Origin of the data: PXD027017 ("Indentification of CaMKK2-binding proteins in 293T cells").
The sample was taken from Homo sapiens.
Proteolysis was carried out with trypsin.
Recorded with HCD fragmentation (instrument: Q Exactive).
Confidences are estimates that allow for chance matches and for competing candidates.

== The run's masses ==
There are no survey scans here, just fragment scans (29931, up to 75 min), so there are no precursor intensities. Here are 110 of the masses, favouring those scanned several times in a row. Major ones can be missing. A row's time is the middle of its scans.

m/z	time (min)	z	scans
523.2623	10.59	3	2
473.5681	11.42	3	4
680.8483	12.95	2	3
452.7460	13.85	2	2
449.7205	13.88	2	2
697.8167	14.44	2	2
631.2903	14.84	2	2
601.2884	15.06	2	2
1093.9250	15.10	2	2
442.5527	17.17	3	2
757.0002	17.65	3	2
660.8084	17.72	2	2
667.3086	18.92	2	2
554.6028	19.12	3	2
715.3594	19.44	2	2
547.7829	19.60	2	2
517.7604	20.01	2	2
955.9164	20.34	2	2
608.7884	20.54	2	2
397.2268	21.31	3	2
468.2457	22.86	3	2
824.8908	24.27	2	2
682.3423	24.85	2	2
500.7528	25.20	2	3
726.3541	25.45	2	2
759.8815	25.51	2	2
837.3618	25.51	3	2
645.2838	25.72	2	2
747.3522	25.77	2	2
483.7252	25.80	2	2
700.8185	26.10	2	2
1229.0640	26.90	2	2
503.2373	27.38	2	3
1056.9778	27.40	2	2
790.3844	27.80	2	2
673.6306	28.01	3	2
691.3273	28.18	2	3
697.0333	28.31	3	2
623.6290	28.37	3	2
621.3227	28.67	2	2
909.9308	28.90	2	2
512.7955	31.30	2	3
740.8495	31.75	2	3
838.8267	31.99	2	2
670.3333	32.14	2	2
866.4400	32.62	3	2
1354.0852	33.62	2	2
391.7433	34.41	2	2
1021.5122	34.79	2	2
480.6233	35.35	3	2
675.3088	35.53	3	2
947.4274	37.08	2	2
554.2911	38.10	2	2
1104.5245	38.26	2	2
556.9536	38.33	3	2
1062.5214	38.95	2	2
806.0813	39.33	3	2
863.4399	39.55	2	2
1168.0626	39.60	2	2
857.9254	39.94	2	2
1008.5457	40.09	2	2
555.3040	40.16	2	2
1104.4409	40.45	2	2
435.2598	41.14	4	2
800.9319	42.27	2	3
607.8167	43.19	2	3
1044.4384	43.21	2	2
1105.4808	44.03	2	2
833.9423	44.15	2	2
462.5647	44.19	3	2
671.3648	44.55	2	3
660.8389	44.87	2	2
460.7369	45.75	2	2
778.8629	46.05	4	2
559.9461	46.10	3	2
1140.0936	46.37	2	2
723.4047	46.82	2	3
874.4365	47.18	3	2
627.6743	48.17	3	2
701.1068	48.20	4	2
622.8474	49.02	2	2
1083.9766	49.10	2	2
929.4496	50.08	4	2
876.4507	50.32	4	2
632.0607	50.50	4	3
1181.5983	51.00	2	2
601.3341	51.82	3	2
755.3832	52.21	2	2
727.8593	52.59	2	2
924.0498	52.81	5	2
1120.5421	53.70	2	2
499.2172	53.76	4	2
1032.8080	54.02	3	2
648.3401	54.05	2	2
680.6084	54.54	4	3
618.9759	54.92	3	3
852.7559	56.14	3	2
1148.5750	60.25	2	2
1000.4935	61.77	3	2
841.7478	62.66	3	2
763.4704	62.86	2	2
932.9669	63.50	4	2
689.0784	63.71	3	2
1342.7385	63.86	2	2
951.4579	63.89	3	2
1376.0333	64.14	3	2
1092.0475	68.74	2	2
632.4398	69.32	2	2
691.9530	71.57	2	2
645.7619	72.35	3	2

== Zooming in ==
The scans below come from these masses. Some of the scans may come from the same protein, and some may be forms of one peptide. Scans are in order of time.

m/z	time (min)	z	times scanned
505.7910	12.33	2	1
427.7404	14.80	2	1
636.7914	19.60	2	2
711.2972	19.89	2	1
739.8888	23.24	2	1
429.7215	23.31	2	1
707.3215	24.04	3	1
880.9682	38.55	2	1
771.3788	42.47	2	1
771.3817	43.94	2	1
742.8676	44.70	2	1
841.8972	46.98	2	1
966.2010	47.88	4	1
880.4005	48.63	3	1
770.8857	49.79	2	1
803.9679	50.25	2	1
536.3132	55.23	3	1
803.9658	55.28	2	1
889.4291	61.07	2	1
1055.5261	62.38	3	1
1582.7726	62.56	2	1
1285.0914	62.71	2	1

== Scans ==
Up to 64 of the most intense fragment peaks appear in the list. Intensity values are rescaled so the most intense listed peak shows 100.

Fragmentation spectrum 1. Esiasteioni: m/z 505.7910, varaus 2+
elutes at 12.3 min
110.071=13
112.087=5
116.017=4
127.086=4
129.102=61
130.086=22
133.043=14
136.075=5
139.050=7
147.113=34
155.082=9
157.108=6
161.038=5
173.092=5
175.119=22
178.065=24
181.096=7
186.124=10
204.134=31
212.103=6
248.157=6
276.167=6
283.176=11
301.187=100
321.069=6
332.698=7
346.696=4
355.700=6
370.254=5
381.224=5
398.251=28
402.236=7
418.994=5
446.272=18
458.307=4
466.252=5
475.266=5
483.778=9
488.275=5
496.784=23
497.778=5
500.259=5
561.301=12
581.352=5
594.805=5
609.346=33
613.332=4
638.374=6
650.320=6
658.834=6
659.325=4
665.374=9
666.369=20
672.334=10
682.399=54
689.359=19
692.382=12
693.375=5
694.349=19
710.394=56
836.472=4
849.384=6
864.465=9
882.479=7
What each peak is: 147.113 y1+, 204.134 y2+, 301.187 y3+, 402.236 y4+, 613.332 y6+, 398.251 b4+, 248.157 b5++, 609.346 b6+, 710.394 b7+, 355.700 b7++, 864.465 b9+, 129.102 y1-H2O+, 130.086 y1-NH3+, 186.124 y2-H2O+, 283.176 y3-H2O+, 381.224 b4-NH3+, 692.382 b7-H2O+, 346.696 b7-H2O++, 370.254 a4+, 581.352 a6+, 682.399 a7+, 836.472 a9+, 496.784 precursor-H2O++, 127.086 int(PG-CO), 155.082 int(PG), 212.103 int(PN), 112.087 imm. R-NH3
Hits:
1) RGLAPNTPGK	very strong, 99%

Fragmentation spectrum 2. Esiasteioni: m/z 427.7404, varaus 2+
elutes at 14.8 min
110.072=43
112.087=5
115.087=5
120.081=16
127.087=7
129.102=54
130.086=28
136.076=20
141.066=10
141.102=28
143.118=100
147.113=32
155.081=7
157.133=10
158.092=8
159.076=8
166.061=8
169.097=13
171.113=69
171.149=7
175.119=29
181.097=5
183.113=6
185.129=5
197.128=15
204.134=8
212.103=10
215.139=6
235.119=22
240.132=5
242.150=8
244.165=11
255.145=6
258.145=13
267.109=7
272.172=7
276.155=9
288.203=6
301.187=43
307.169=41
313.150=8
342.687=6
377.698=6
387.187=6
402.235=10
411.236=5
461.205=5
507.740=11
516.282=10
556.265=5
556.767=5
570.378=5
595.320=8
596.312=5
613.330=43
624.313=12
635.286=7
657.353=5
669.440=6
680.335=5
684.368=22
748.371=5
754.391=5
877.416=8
Against scan 1, the neutral mass is about 156.10 Da lighter. Shared peaks include that scan's y1+, y2+, y3+, y4+ and y6+. Moved by the same mass: scan 1's b4+ to 242.150 (b3+ here).
What each peak is: 147.113 y1+, 204.134 y2+, 301.187 y3+, 402.235 y4+, 516.282 y5+, 613.330 y6+, 307.169 y6++, 684.368 y7+, 342.687 y7++, 171.113 b2+, 242.150 b3+, 129.102 y1-H2O+, 130.086 y1-NH3+, 595.320 y6-H2O+, 143.118 a2+, 127.087 int(PG-CO), 141.102 int(AP-CO), 155.081 int(PG), 157.133 int(LA-CO), 169.097 int(AP), 185.129 int(LA), 212.103 int(PN), 313.150 int(PNT)
Hits:
1) GLAPNTPGK	very strong, 99%

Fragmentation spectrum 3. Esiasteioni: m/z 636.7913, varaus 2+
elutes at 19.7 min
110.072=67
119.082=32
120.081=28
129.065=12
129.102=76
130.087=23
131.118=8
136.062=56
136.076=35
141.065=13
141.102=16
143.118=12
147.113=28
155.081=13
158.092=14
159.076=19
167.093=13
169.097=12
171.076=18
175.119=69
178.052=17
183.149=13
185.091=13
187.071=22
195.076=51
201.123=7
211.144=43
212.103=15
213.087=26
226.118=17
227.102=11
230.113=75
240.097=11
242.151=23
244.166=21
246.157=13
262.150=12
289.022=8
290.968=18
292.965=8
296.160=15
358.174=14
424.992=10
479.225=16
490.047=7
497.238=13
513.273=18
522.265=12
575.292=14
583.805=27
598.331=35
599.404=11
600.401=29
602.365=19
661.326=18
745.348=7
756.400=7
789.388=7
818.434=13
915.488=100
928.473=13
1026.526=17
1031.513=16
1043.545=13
What each peak is: none made
Hits: no peptide assigned

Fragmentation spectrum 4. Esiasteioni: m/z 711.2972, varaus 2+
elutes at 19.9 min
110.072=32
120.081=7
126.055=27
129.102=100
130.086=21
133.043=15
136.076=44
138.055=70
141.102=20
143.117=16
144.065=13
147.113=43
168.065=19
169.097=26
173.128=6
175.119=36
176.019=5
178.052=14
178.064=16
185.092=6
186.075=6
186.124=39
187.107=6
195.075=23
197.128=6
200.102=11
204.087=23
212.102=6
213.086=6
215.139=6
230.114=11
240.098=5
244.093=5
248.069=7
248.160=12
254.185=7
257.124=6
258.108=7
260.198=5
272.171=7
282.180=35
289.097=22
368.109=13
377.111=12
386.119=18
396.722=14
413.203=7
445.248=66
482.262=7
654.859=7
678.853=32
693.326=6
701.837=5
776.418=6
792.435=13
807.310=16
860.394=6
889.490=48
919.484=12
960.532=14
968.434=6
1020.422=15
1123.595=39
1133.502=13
What each peak is: 175.119 y1+, 807.310 y6+, 1020.422 y8+, 1133.502 y9+, 289.097 b2+, 133.043 a1+
Hits:
1) C(cam)QLNVC(cam)DNENR	strong, 90%

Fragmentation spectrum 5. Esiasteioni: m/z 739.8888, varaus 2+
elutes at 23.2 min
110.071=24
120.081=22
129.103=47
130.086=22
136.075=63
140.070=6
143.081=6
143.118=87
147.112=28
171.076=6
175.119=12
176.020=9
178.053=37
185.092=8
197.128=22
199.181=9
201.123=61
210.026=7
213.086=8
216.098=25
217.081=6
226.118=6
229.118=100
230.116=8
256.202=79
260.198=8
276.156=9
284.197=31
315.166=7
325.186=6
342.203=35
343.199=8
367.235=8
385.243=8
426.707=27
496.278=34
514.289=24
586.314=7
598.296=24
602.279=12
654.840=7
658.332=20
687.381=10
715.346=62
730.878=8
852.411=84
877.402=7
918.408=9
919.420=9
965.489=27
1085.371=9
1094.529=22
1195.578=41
What each peak is: 175.119 y1+, 658.332 y8+, 715.346 y9+, 852.411 y10+, 426.707 y10++, 965.489 y11+, 1094.529 y12+, 1195.578 y13+, 598.296 y13++, 654.840 y14++, 284.197 b2+, 385.243 b3+, 514.289 b4+, 367.235 b3-H2O+, 496.278 b4-H2O+, 143.118 a1+, 256.202 a2+, 730.878 precursor-H2O++, 185.092 int(PS), 110.071 imm. H
Hits:
1) (cam)-LLTEIHGGAGGPSGR	moderate, 80%

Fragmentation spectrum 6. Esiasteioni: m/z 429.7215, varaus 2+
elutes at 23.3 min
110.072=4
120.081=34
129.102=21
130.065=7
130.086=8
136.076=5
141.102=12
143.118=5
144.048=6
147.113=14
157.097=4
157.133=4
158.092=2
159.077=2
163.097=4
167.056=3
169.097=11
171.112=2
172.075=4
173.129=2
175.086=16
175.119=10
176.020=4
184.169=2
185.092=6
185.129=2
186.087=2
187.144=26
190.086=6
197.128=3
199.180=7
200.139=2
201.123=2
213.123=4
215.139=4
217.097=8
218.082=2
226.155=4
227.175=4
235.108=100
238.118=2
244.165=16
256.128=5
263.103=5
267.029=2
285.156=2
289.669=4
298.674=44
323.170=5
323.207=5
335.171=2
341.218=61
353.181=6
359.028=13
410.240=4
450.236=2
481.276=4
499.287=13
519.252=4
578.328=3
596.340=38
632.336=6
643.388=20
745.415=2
What each peak is: 147.113 y1+, 244.165 y2+, 341.218 y3+, 499.287 y5+, 596.340 y6+, 298.674 y6++, 263.103 b2+, 129.102 y1-H2O+, 130.086 y1-NH3+, 226.155 y2-H2O+, 323.207 y3-H2O+, 410.240 y4-H2O+, 481.276 y5-H2O+, 578.328 y6-H2O+, 289.669 y6-H2O++, 235.108 a2+, 141.102 int(PA-CO), 157.097 int(SP-CO), 159.077 int(AS), 169.097 int(PA), 185.092 int(SP), 238.118 int(PAS-H2O), 256.128 int(PAS), 353.181 int(PASP), 450.236 int(PASPP), 120.081 imm. F
Hits:
1) DFPASPPK	strong, 95%

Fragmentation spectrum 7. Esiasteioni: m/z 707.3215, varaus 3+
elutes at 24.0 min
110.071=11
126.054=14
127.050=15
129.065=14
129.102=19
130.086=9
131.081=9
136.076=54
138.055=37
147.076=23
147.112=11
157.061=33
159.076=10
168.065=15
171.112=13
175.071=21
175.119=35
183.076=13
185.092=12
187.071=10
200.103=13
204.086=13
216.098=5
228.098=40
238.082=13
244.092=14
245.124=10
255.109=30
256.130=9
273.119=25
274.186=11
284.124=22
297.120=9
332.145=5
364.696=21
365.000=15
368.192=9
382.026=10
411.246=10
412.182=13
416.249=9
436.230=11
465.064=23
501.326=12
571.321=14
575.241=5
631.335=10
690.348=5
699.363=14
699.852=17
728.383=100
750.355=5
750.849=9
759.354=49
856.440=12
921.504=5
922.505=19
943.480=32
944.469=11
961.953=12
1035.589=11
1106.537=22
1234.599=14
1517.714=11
What each peak is: 175.119 y1+, 274.186 y2+, 411.246 y3+, 631.335 y5+, 728.383 y6+, 364.696 y6++, 856.440 y7+, 943.480 y8+, 1106.537 y9+, 1234.599 y11+, 1517.714 y14+, 759.354 y14++, 175.071 b2+, 750.355 y14-H2O++, 750.849 y14-NH3++, 157.061 b2-H2O+, 228.098 b3-H2O+, 147.076 a2+, 129.065 int(AG), 131.081 int(SA-CO), 159.076 int(SA), 187.071 int(GE), 216.098 int(SQ), 244.092 int(GGE), 273.119 int(SAGG), 284.124 int(GEP), 412.182 int(PGEGA), 575.241 int(PGEGAY), 110.071 imm. H, 136.076 imm. Y
Hits:
1) SSAGGGGEPGEGAYSQPGYHVR	very strong, 99%

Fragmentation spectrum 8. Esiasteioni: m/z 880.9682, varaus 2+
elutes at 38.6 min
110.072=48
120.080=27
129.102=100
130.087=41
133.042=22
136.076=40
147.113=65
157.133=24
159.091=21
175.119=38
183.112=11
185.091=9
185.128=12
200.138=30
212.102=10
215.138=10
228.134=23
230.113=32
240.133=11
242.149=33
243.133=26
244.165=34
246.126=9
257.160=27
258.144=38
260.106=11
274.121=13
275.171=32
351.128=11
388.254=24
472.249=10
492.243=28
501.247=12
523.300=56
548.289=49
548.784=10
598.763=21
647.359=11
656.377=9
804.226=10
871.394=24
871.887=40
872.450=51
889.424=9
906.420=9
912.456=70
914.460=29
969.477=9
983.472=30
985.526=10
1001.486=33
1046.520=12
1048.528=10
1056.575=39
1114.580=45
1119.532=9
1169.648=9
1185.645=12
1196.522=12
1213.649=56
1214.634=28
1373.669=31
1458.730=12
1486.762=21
What each peak is: 147.113 y1+, 275.171 y2+, 388.254 y3+, 548.289 y4+, 647.359 y5+, 472.249 b4+, 656.377 b6+, 914.460 b8+, 1001.486 b9+, 501.247 b9++, 1114.580 b10+, 1213.649 b11+, 1373.669 b12+, 1486.762 b13+, 129.102 y1-H2O+, 130.087 y1-NH3+, 257.160 y2-H2O+, 258.144 y2-NH3+, 983.472 b9-H2O+, 492.243 b9-H2O++, 548.784 b10-H2O++, 1185.645 a11+, 872.450 precursor-NH3++, 133.042 imm. C(cam)
Hits:
1) RSEVLAEESIVC(cam)LQK	very strong, 99%

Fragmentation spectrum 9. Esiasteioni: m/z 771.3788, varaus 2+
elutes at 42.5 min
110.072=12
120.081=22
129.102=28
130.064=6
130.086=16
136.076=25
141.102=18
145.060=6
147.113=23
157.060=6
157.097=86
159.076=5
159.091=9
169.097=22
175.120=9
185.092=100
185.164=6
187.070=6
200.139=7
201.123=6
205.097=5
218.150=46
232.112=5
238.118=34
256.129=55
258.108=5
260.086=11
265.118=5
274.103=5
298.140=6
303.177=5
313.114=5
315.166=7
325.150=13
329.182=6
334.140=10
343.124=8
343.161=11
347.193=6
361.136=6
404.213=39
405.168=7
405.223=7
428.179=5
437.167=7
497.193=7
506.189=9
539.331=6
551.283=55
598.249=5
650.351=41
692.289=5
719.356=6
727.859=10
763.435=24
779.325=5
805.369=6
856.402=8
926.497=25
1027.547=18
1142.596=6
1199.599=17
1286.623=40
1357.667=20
What each peak is: 147.113 y1+, 218.150 y2+, 347.193 y3+, 404.213 y4+, 551.283 y5+, 650.351 y6+, 763.435 y7+, 926.497 y8+, 1027.547 y9+, 1199.599 y10+, 1286.623 y11+, 1357.667 y12+, 727.859 y13++, 185.092 b2+, 256.129 b3+, 343.161 b4+, 779.325 b7+, 129.102 y1-H2O+, 130.086 y1-NH3+, 200.139 y2-H2O+, 201.123 y2-NH3+, 329.182 y3-H2O+, 238.118 b3-H2O+, 325.150 b4-H2O+, 598.249 b6-H2O+, 157.097 a2+, 315.166 a4+, 141.102 int(PA-CO), 159.076 int(AS), 169.097 int(PA), 187.070 int(GE), 205.097 int(FG), 258.108 int(GEA), 260.086 int(SD(cam)), 265.118 int(TY), 274.103 int(D(cam)T), 334.140 int(FGE), 343.124 int(SD(cam)T-H2O), 361.136 int(SD(cam)T), 428.179 int(PASD(cam)), 437.167 int(D(cam)TY), 692.289 int(PASD(cam)TY), 120.081 imm. F, 136.076 imm. Y
Hits:
1) SPASD(cam)TYIVFGEAK	strong, 90%

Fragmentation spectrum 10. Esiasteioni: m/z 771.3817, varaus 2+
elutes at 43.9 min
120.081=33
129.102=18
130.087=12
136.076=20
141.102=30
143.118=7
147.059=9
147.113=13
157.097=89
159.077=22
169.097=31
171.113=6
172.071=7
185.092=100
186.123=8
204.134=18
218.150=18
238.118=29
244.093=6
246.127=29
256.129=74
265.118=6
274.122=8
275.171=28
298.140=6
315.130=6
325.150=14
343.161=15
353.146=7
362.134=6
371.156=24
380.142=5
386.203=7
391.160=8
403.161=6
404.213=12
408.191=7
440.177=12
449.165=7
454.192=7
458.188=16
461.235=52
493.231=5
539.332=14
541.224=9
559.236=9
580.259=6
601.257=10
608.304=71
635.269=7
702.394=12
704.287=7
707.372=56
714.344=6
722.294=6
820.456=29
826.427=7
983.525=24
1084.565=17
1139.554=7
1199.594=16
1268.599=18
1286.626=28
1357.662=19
The same precursor as scan 9. A modification may sit on another residue here, which would move the fragments between the two sites. Recurring here: that scan's b2+, b3+, b4+, y1+, y2+, y10+, y11+ and y12+.
What each peak is: 147.113 y1+, 218.150 y2+, 404.213 y3+, 461.235 y4+, 608.304 y5+, 707.372 y6+, 820.456 y7+, 983.525 y8+, 1084.565 y9+, 1199.594 y10+, 1286.626 y11+, 1357.662 y12+, 185.092 b2+, 256.129 b3+, 343.161 b4+, 458.188 b5+, 559.236 b6+, 722.294 b7+, 129.102 y1-H2O+, 130.087 y1-NH3+, 386.203 y3-H2O+, 238.118 b3-H2O+, 325.150 b4-H2O+, 440.177 b5-H2O+, 541.224 b6-H2O+, 704.287 b7-H2O+, 157.097 a2+, 141.102 int(PA-CO), 159.077 int(AS), 169.097 int(PA), 244.093 int(GE(cam)), 265.118 int(TY), 315.130 int(GE(cam)A), 362.134 int(DTY-H2O), 371.156 int(PASD), 380.142 int(DTY), 391.160 int(FGE(cam)), 493.231 int(DTYI), 635.269 int(PASDTY), 120.081 imm. F, 136.076 imm. Y
Hits:
1) SPASDTYIVFGE(cam)AK	moderate, 70%

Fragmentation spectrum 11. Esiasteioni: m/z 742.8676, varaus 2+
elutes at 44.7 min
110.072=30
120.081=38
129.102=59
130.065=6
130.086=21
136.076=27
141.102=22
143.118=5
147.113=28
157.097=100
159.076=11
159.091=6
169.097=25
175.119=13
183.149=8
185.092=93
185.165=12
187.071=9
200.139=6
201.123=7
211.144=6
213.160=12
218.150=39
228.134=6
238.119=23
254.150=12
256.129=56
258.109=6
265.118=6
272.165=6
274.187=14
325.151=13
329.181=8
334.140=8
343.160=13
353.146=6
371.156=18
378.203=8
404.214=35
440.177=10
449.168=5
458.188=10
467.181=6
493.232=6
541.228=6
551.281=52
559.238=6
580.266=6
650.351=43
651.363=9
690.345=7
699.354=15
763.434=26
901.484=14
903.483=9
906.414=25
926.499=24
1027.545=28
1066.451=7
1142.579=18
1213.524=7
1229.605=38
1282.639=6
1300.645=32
Compared with scan 9, this peptide measures about 57.02 Da lighter. Shared peaks include that scan's y1+, y2+, y4+, y5+, y6+, y7+, y8+ and y9+. Shifted by that mass, divided by the ion's charge: that scan's y10+ to 1142.579, y11+ to 1229.605, y12+ to 1300.645, y13++ to 699.354.
What each peak is: 147.113 y1+, 218.150 y2+, 404.214 y4+, 551.281 y5+, 650.351 y6+, 763.434 y7+, 926.499 y8+, 1027.545 y9+, 1142.579 y10+, 1229.605 y11+, 1300.645 y12+, 699.354 y13++, 185.092 b2+, 256.129 b3+, 343.160 b4+, 458.188 b5+, 559.238 b6+, 129.102 y1-H2O+, 130.086 y1-NH3+, 200.139 y2-H2O+, 201.123 y2-NH3+, 329.181 y3-H2O+, 1282.639 y12-H2O+, 690.345 y13-H2O++, 238.119 b3-H2O+, 325.151 b4-H2O+, 440.177 b5-H2O+, 541.228 b6-H2O+, 157.097 a2+, 228.134 a3+, 141.102 int(PA-CO), 159.076 int(AS), 169.097 int(PA), 185.165 int(IV-CO), 187.071 int(GE), 213.160 int(IV), 258.109 int(GEA), 265.118 int(TY), 334.140 int(FGE), 371.156 int(PASD), 378.203 int(TYI), 493.232 int(DTYI), 120.081 imm. F, 136.076 imm. Y
Hits:
1) SPASDTYIVFGEAK	very strong, 99%

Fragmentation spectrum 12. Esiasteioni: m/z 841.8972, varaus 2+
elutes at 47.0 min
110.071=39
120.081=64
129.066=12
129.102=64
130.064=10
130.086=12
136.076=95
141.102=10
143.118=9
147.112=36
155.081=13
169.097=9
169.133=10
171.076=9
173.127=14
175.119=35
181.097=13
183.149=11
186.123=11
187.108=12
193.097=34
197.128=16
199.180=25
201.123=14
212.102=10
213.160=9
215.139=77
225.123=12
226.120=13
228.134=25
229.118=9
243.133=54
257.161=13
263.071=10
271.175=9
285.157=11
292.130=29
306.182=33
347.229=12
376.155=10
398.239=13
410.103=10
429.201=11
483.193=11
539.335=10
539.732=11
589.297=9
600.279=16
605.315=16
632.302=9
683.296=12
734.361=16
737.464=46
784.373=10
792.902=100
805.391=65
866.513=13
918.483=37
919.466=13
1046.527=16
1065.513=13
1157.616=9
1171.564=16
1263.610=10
What each peak is: 147.112 y1+, 347.229 y3+, 605.315 y5+, 734.361 y6+, 805.391 y7+, 918.483 y8+, 1065.513 y9+, 243.133 b2+, 129.102 y1-H2O+, 130.086 y1-NH3+, 225.123 b2-H2O+, 215.139 a2+, 376.155 int(LDM(ox)), 410.103 int(DM(ox)M(ox))
Hits:
1) ELLDM(ox)M(ox)IAEEESLK	very strong, 99%

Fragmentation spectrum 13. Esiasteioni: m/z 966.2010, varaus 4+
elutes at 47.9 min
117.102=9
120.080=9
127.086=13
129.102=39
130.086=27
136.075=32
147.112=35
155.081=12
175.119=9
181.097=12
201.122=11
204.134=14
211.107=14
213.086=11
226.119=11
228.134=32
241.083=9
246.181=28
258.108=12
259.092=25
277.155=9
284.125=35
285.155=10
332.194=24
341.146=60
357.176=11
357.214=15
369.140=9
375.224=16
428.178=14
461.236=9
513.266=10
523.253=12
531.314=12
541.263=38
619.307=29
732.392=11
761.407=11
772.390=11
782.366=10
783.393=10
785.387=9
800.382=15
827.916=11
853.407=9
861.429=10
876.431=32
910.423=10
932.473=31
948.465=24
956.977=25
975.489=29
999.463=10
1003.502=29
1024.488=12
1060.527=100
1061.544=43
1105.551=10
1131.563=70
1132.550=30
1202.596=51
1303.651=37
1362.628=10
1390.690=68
What each peak is: 147.112 y1+, 246.181 y2+, 375.224 y3+, 531.314 y5+, 761.407 y7+, 876.431 y8+, 1362.628 y12+, 228.134 b2+, 285.155 b3+, 785.387 b8+, 129.102 y1-H2O+, 130.086 y1-NH3+, 357.214 y3-H2O+, 211.107 b2-NH3+
Hits:
1) VQGEAVSNIQENTQTPTVQEESEEEEVDETGVEVK via the M+1 peak	strong, 85%

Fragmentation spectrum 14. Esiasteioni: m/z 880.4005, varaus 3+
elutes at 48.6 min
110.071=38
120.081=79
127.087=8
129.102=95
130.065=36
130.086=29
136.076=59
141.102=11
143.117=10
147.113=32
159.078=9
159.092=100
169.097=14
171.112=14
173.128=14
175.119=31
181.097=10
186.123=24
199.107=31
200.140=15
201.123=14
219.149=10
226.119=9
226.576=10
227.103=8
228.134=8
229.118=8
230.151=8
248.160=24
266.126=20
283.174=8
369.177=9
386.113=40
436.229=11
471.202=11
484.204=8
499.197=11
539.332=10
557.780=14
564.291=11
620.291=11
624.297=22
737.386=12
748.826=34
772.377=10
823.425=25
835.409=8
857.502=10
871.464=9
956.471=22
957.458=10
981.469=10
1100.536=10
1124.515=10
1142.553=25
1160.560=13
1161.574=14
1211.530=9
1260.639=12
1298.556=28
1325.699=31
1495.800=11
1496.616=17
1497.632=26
What each peak is: 147.113 y1+, 248.160 y2+, 624.297 y5+, 737.386 y6+, 981.469 y8+, 1211.530 y10+, 1298.556 y11+, 1496.616 y13+, 748.826 y13++, 201.123 b2+, 956.471 b10+, 1142.553 b11+, 129.102 y1-H2O+, 130.086 y1-NH3+, 1124.515 b11-H2O+, 173.128 a2+, 230.151 a3+, 369.177 int(PGVD), 484.204 int(PGVDD), 120.081 imm. F, 159.092 imm. W, 1497.632 y13+ 13C
Hits:
1) LSGKPGVDDSWPTSDDEDLNFDTK via the M+1 peak	strong, 90%

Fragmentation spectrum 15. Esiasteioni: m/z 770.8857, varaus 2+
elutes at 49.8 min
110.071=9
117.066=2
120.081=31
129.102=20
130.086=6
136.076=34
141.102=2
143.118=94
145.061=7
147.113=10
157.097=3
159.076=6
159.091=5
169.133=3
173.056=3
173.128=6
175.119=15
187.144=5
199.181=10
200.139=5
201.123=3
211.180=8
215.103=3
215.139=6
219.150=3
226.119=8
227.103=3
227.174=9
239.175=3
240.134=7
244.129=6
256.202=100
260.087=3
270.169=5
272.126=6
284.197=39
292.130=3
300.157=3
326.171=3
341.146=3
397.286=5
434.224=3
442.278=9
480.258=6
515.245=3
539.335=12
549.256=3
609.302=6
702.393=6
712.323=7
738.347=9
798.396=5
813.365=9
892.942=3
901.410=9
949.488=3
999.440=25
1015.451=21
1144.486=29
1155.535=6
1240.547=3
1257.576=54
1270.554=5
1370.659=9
What each peak is: 175.119 y1+, 480.258 y4+, 609.302 y5+, 738.347 y6+, 901.410 y7+, 1015.451 y8+, 1144.486 y9+, 1257.576 y10+, 1370.659 y11+, 284.197 b2+, 397.286 b3+, 1240.547 y10-NH3+, 143.118 a1+, 256.202 a2+, 199.181 int(LL-CO), 227.174 int(LL), 136.076 imm. Y
Hits:
1) (cam)-LLLENYEEYAAR	moderate, 75%

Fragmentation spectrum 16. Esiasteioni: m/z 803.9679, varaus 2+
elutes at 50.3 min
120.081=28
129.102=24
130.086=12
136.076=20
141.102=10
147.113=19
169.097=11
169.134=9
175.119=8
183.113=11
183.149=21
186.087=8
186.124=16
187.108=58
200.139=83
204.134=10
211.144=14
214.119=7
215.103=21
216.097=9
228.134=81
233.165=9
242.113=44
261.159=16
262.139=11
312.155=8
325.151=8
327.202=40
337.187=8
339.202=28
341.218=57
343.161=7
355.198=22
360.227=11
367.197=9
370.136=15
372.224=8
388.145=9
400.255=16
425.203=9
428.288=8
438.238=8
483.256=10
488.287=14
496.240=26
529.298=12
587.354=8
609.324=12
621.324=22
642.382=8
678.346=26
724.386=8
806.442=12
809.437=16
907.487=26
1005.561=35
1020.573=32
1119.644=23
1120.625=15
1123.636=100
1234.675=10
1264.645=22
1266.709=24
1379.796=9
What each peak is: 204.134 y1+, 367.197 y2+, 678.346 y5+, 806.442 y6+, 907.487 y7+, 1020.573 y8+, 1119.644 y9+, 1266.709 y10+, 1379.796 y11+, 228.134 b2+, 341.218 b3+, 488.287 b4+, 587.354 b5+, 186.124 y1-H2O+, 187.108 y1-NH3+, 200.139 a2+, 215.103 int(DV), 233.165 int(LF-CO), 261.159 int(LF), 312.155 int(PDV), 327.202 int(TKP), 360.227 int(LFV), 120.081 imm. F, 136.076 imm. Y
Hits:
1) NILFVITKPDVYK(cam)	very weak, 25%
2) NILFVITKPD(cam)VYK	very weak, 20%
3) NILFVITK(cam)PDVYK	very weak, 20%
Positional isomers that this scan does not fully resolve.

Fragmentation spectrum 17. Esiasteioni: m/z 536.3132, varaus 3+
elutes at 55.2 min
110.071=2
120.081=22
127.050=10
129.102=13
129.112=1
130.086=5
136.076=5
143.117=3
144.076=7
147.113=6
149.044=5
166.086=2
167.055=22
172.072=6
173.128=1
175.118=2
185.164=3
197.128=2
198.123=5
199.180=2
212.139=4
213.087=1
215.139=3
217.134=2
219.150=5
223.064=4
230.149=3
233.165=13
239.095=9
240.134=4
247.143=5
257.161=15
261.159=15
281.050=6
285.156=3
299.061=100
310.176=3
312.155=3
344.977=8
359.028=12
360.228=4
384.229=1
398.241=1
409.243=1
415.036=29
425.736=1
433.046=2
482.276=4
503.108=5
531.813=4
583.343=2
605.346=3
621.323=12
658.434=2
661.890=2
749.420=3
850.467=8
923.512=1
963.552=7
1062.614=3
What each peak is: 147.113 y1+, 310.176 y2+, 409.243 y3+, 621.323 y5+, 749.420 y6+, 850.467 y7+, 425.736 y7++, 963.552 y8+, 482.276 y8++, 1062.614 y9+, 531.813 y9++, 605.346 y10++, 661.890 y11++, 172.072 b1+, 285.156 b2+, 398.241 b3+, 129.102 y1-H2O+, 130.086 y1-NH3+, 144.076 a1+, 257.161 a2+, 312.155 int(PDV), 360.228 int(LFV), 120.081 imm. F, 136.076 imm. Y
Hits:
1) (cam)-NILFVITKPDVYK	strong, 90%

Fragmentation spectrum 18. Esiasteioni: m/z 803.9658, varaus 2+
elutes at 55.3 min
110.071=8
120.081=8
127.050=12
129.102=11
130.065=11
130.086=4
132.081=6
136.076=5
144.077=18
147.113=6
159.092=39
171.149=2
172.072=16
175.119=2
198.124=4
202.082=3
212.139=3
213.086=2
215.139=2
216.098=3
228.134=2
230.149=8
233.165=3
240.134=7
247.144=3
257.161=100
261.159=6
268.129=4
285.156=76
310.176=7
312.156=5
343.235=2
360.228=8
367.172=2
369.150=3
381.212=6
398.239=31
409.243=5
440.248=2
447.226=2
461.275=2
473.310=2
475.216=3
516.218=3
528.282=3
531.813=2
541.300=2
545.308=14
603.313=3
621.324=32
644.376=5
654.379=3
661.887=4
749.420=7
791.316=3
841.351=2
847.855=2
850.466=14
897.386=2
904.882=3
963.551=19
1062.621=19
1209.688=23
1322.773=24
The same neutral mass as scan 17, in a different charge state and at about the same time. The peaks in common include scan 17's y3+, y5+, y6+, y7+, y8+, y9+, y9++ and y11++.
What each peak is: 147.113 y1+, 310.176 y2+, 409.243 y3+, 621.324 y5+, 749.420 y6+, 850.466 y7+, 963.551 y8+, 1062.621 y9+, 531.813 y9++, 1209.688 y10+, 1322.773 y11+, 661.887 y11++, 172.072 b1+, 285.156 b2+, 398.239 b3+, 545.308 b4+, 644.376 b5+, 129.102 y1-H2O+, 130.086 y1-NH3+, 603.313 y5-H2O+, 268.129 b2-NH3+, 381.212 b3-NH3+, 528.282 b4-NH3+, 144.077 a1+, 257.161 a2+, 212.139 int(TK-H2O), 213.086 int(PD), 215.139 int(IT), 230.149 int(TK), 233.165 int(LF-CO), 247.144 int(FV), 261.159 int(LF), 312.156 int(PDV), 343.235 int(ITK), 360.228 int(LFV), 440.248 int(KPDV), 461.275 int(FVIT), 473.310 int(ILFV), 475.216 int(PDVY), 120.081 imm. F, 136.076 imm. Y
Hits:
1) (cam)-NILFVITKPDVYK	moderate, 80%

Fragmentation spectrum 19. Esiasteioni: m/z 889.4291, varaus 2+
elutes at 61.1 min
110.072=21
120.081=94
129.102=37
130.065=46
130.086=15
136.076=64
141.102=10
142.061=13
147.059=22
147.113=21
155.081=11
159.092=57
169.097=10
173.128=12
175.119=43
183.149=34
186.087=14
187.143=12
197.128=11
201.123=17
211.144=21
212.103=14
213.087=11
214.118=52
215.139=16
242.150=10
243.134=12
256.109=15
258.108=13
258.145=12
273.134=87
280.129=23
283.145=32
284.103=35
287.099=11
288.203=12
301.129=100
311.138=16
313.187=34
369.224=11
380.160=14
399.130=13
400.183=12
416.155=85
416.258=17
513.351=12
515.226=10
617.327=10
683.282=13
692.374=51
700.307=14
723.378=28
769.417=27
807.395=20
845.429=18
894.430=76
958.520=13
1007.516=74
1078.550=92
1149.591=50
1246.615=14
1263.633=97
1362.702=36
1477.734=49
What each peak is: 175.119 y1+, 288.203 y2+, 416.258 y3+, 692.374 y5+, 807.395 y6+, 894.430 y7+, 1007.516 y8+, 1078.550 y9+, 1149.591 y10+, 1263.633 y11+, 1362.702 y12+, 1477.734 y13+, 301.129 b2+, 416.155 b3+, 515.226 b4+, 700.307 b6+, 1246.615 y11-NH3+, 284.103 b2-NH3+, 399.130 b3-NH3+, 683.282 b6-NH3+, 273.134 a2+, 173.128 int(LS-CO), 186.087 int(NA), 201.123 int(LS), 214.118 int(VN), 242.150 int(QL), 258.108 int(EQ), 400.183 int(DVNA), 120.081 imm. F, 159.092 imm. W
Hits:
1) NWDVNAALSDFEQLR	very strong, 99%

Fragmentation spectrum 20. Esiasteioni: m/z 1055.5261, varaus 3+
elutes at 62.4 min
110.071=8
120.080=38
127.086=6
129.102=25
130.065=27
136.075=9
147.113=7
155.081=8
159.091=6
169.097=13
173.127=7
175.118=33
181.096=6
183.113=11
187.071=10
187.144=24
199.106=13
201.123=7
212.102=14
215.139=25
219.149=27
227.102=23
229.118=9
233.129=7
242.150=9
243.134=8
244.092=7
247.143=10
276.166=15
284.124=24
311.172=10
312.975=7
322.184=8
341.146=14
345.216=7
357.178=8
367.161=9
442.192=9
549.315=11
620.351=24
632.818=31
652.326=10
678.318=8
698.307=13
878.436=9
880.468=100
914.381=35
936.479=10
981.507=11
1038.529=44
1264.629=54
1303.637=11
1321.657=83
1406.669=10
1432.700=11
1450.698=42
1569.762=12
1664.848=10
What each peak is: 175.118 y1+, 322.184 y2+, 549.315 y5+, 620.351 y6+, 880.468 y8+, 981.507 y9+, 1038.529 y10+, 1264.629 y12+, 632.818 y12++, 1321.657 y13+, 1450.698 y14+, 1664.848 y16+, 247.143 b2+, 1303.637 y13-H2O+, 652.326 y13-H2O++, 1432.700 y14-H2O+, 698.307 b6-H2O+, 219.149 a2+, 127.086 int(GP-CO), 155.081 int(GP), 173.127 int(VT-CO), 181.096 int(TP-H2O), 183.113 int(VT-H2O), 187.071 int(EG), 187.144 int(LT-CO), 199.106 int(TP), 201.123 int(VT), 212.102 int(PN), 215.139 int(LT), 227.102 int(PE), 229.118 int(DL), 242.150 int(LQ), 243.134 int(IE), 244.092 int(NE), 284.124 int(EGP), 341.146 int(PNE), 357.178 int(DLQ), 120.080 imm. F, 136.075 imm. Y
Hits:
1) VFPNEEDLTDLQVTIEGPEGTPYAGGLFR	strong, 90%

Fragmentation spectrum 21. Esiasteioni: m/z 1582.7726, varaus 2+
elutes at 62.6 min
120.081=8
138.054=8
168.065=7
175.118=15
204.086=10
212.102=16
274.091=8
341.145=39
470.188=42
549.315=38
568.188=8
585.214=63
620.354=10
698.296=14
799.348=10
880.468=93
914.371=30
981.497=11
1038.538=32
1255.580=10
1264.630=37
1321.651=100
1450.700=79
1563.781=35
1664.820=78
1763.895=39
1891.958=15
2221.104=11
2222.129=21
The same neutral mass as scan 20, in a different charge state and at about the same time. Shared peaks include scan 20's y5+, y6+, y8+, y10+, y12+, y13+, y14+ and y16+.
What each peak is: 175.118 y1+, 549.315 y5+, 620.354 y6+, 880.468 y8+, 1038.538 y10+, 1264.630 y12+, 1321.651 y13+, 1450.700 y14+, 1563.781 y15+, 1664.820 y16+, 1763.895 y17+, 1891.958 y18+, 2221.104 y21+, 1255.580 b11-H2O+, 212.102 int(PN), 341.145 int(PNE), 470.188 int(PNEE), 585.214 int(PNEED), 698.296 int(PNEEDL), 120.081 imm. F
Hits:
1) VFPNEEDLTDLQVTIEGPEGTPYAGGLFR	very strong, 99%

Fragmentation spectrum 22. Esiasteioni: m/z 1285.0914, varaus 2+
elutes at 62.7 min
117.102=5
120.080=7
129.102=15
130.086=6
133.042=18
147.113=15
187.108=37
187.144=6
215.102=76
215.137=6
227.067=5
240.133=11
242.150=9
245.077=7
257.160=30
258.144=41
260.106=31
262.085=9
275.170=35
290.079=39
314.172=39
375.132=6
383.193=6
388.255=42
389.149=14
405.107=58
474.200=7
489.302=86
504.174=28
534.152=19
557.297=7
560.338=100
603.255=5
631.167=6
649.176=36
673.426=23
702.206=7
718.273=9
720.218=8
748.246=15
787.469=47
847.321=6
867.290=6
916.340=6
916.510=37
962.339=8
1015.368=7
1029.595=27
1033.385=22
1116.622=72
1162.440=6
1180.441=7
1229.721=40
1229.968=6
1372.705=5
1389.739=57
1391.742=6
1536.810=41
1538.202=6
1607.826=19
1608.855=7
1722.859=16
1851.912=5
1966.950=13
What each peak is: 147.113 y1+, 275.170 y2+, 388.255 y3+, 489.302 y4+, 560.338 y5+, 673.426 y6+, 787.469 y7+, 916.510 y8+, 1029.595 y9+, 1116.622 y10+, 1229.721 y11+, 1389.739 y12+, 1536.810 y13+, 1607.826 y14+, 1722.859 y15+, 1851.912 y16+, 1966.950 y17+, 215.102 b2+, 314.172 b3+, 474.200 b4+, 603.255 b5+, 718.273 b6+, 847.321 b7+, 962.339 b8+, 1033.385 b9+, 1180.441 b10+, 129.102 y1-H2O+, 130.086 y1-NH3+, 257.160 y2-H2O+, 258.144 y2-NH3+, 1372.705 y12-NH3+, 1015.368 b9-H2O+, 1162.440 b10-H2O+, 187.108 a2+, 187.144 int(TL-CO), 215.137 int(TL), 227.067 int(ED-H2O), 242.150 int(LQ), 245.077 int(ED), 260.106 int(VC(cam)), 262.085 int(C(cam)E-CO), 290.079 int(C(cam)E), 389.149 int(VC(cam)E), 405.107 int(C(cam)ED), 504.174 int(VC(cam)ED), 534.152 int(C(cam)EDE), 120.080 imm. F, 133.042 imm. C(cam)
Hits:
1) DVVC(cam)EDEDAFC(cam)LSLENIATLQK	very strong, 99%

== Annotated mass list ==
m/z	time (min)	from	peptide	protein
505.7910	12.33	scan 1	RGLAPNTPGK	PRC1
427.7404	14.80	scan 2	GLAPNTPGK	PRC1
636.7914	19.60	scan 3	no label	-
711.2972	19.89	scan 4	C(cam)QLNVC(cam)DNENR	ANKRD26
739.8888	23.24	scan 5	(cam)-LLTEIHGGAGGPSGR (uncertain)	UBE2S, if the peptide is right
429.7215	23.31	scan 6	DFPASPPK	UBE2S
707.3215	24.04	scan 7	SSAGGGGEPGEGAYSQPGYHVR	ANKRD26
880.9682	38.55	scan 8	RSEVLAEESIVC(cam)LQK	PRC1
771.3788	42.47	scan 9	SPASD(cam)TYIVFGEAK	NACA
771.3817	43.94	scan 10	SPASDTYIVFGE(cam)AK (uncertain)	NACA, if the peptide is right
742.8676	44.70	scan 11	SPASDTYIVFGEAK	NACA
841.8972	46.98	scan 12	ELLDM(ox)M(ox)IAEEESLK	PRC1
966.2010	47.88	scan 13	VQGEAVSNIQENTQTPTVQEESEEEEVDETGVEVK via the M+1 peak	NACA
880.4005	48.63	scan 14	LSGKPGVDDSWPTSDDEDLNFDTK via the M+1 peak	ANKRD26
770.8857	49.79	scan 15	(cam)-LLLENYEEYAAR (uncertain)	UBE2S, if the peptide is right
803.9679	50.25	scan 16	NILFVITKPDVYK(cam) (only a guess)	NACA (or a close relative), if the peptide is right
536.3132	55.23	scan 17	(cam)-NILFVITKPDVYK	NACA (or a close relative)
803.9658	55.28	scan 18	(cam)-NILFVITKPDVYK (uncertain)	NACA (or a close relative), if the peptide is right
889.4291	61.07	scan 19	NWDVNAALSDFEQLR	OTUD7B
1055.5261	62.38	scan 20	VFPNEEDLTDLQVTIEGPEGTPYAGGLFR	UBE2S
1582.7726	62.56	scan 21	VFPNEEDLTDLQVTIEGPEGTPYAGGLFR	UBE2S
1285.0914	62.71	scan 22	DVVC(cam)EDEDAFC(cam)LSLENIATLQK	PRC1

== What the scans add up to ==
- Scans 1, 2, 8, 12 and 22: 5 peptides of Protein regulator of cytokinesis 1 (PRC1, O43663). These scans cover residues 3-17, 49-62, 199-220 and 475-484 of its 620 residues.
- Scans 4, 7 and 14: 3 peptides of Ankyrin repeat domain-containing protein 26 (ANKRD26, Q9UPS8). These scans cover residues 22-43, 104-114 and 248-271 of its 1710 residues.
- Scans 6, 20 and 21: 2 peptides of Ubiquitin-conjugating enzyme E2 S (UBE2S, Q16763). These scans cover residues 33-61 and 69-76 of its 222 residues. Scans 5 and 15 may belong here too.
- Scans 9, 11, 13 and 17: 3 peptides of Nascent polypeptide-associated complex subunit alpha (NACA, Q13765). These scans cover residues 101-127 and 145-179 of its 215 residues. 1 of the peptides could also come from a close relative. Scans 10, 16 and 18 may belong here too.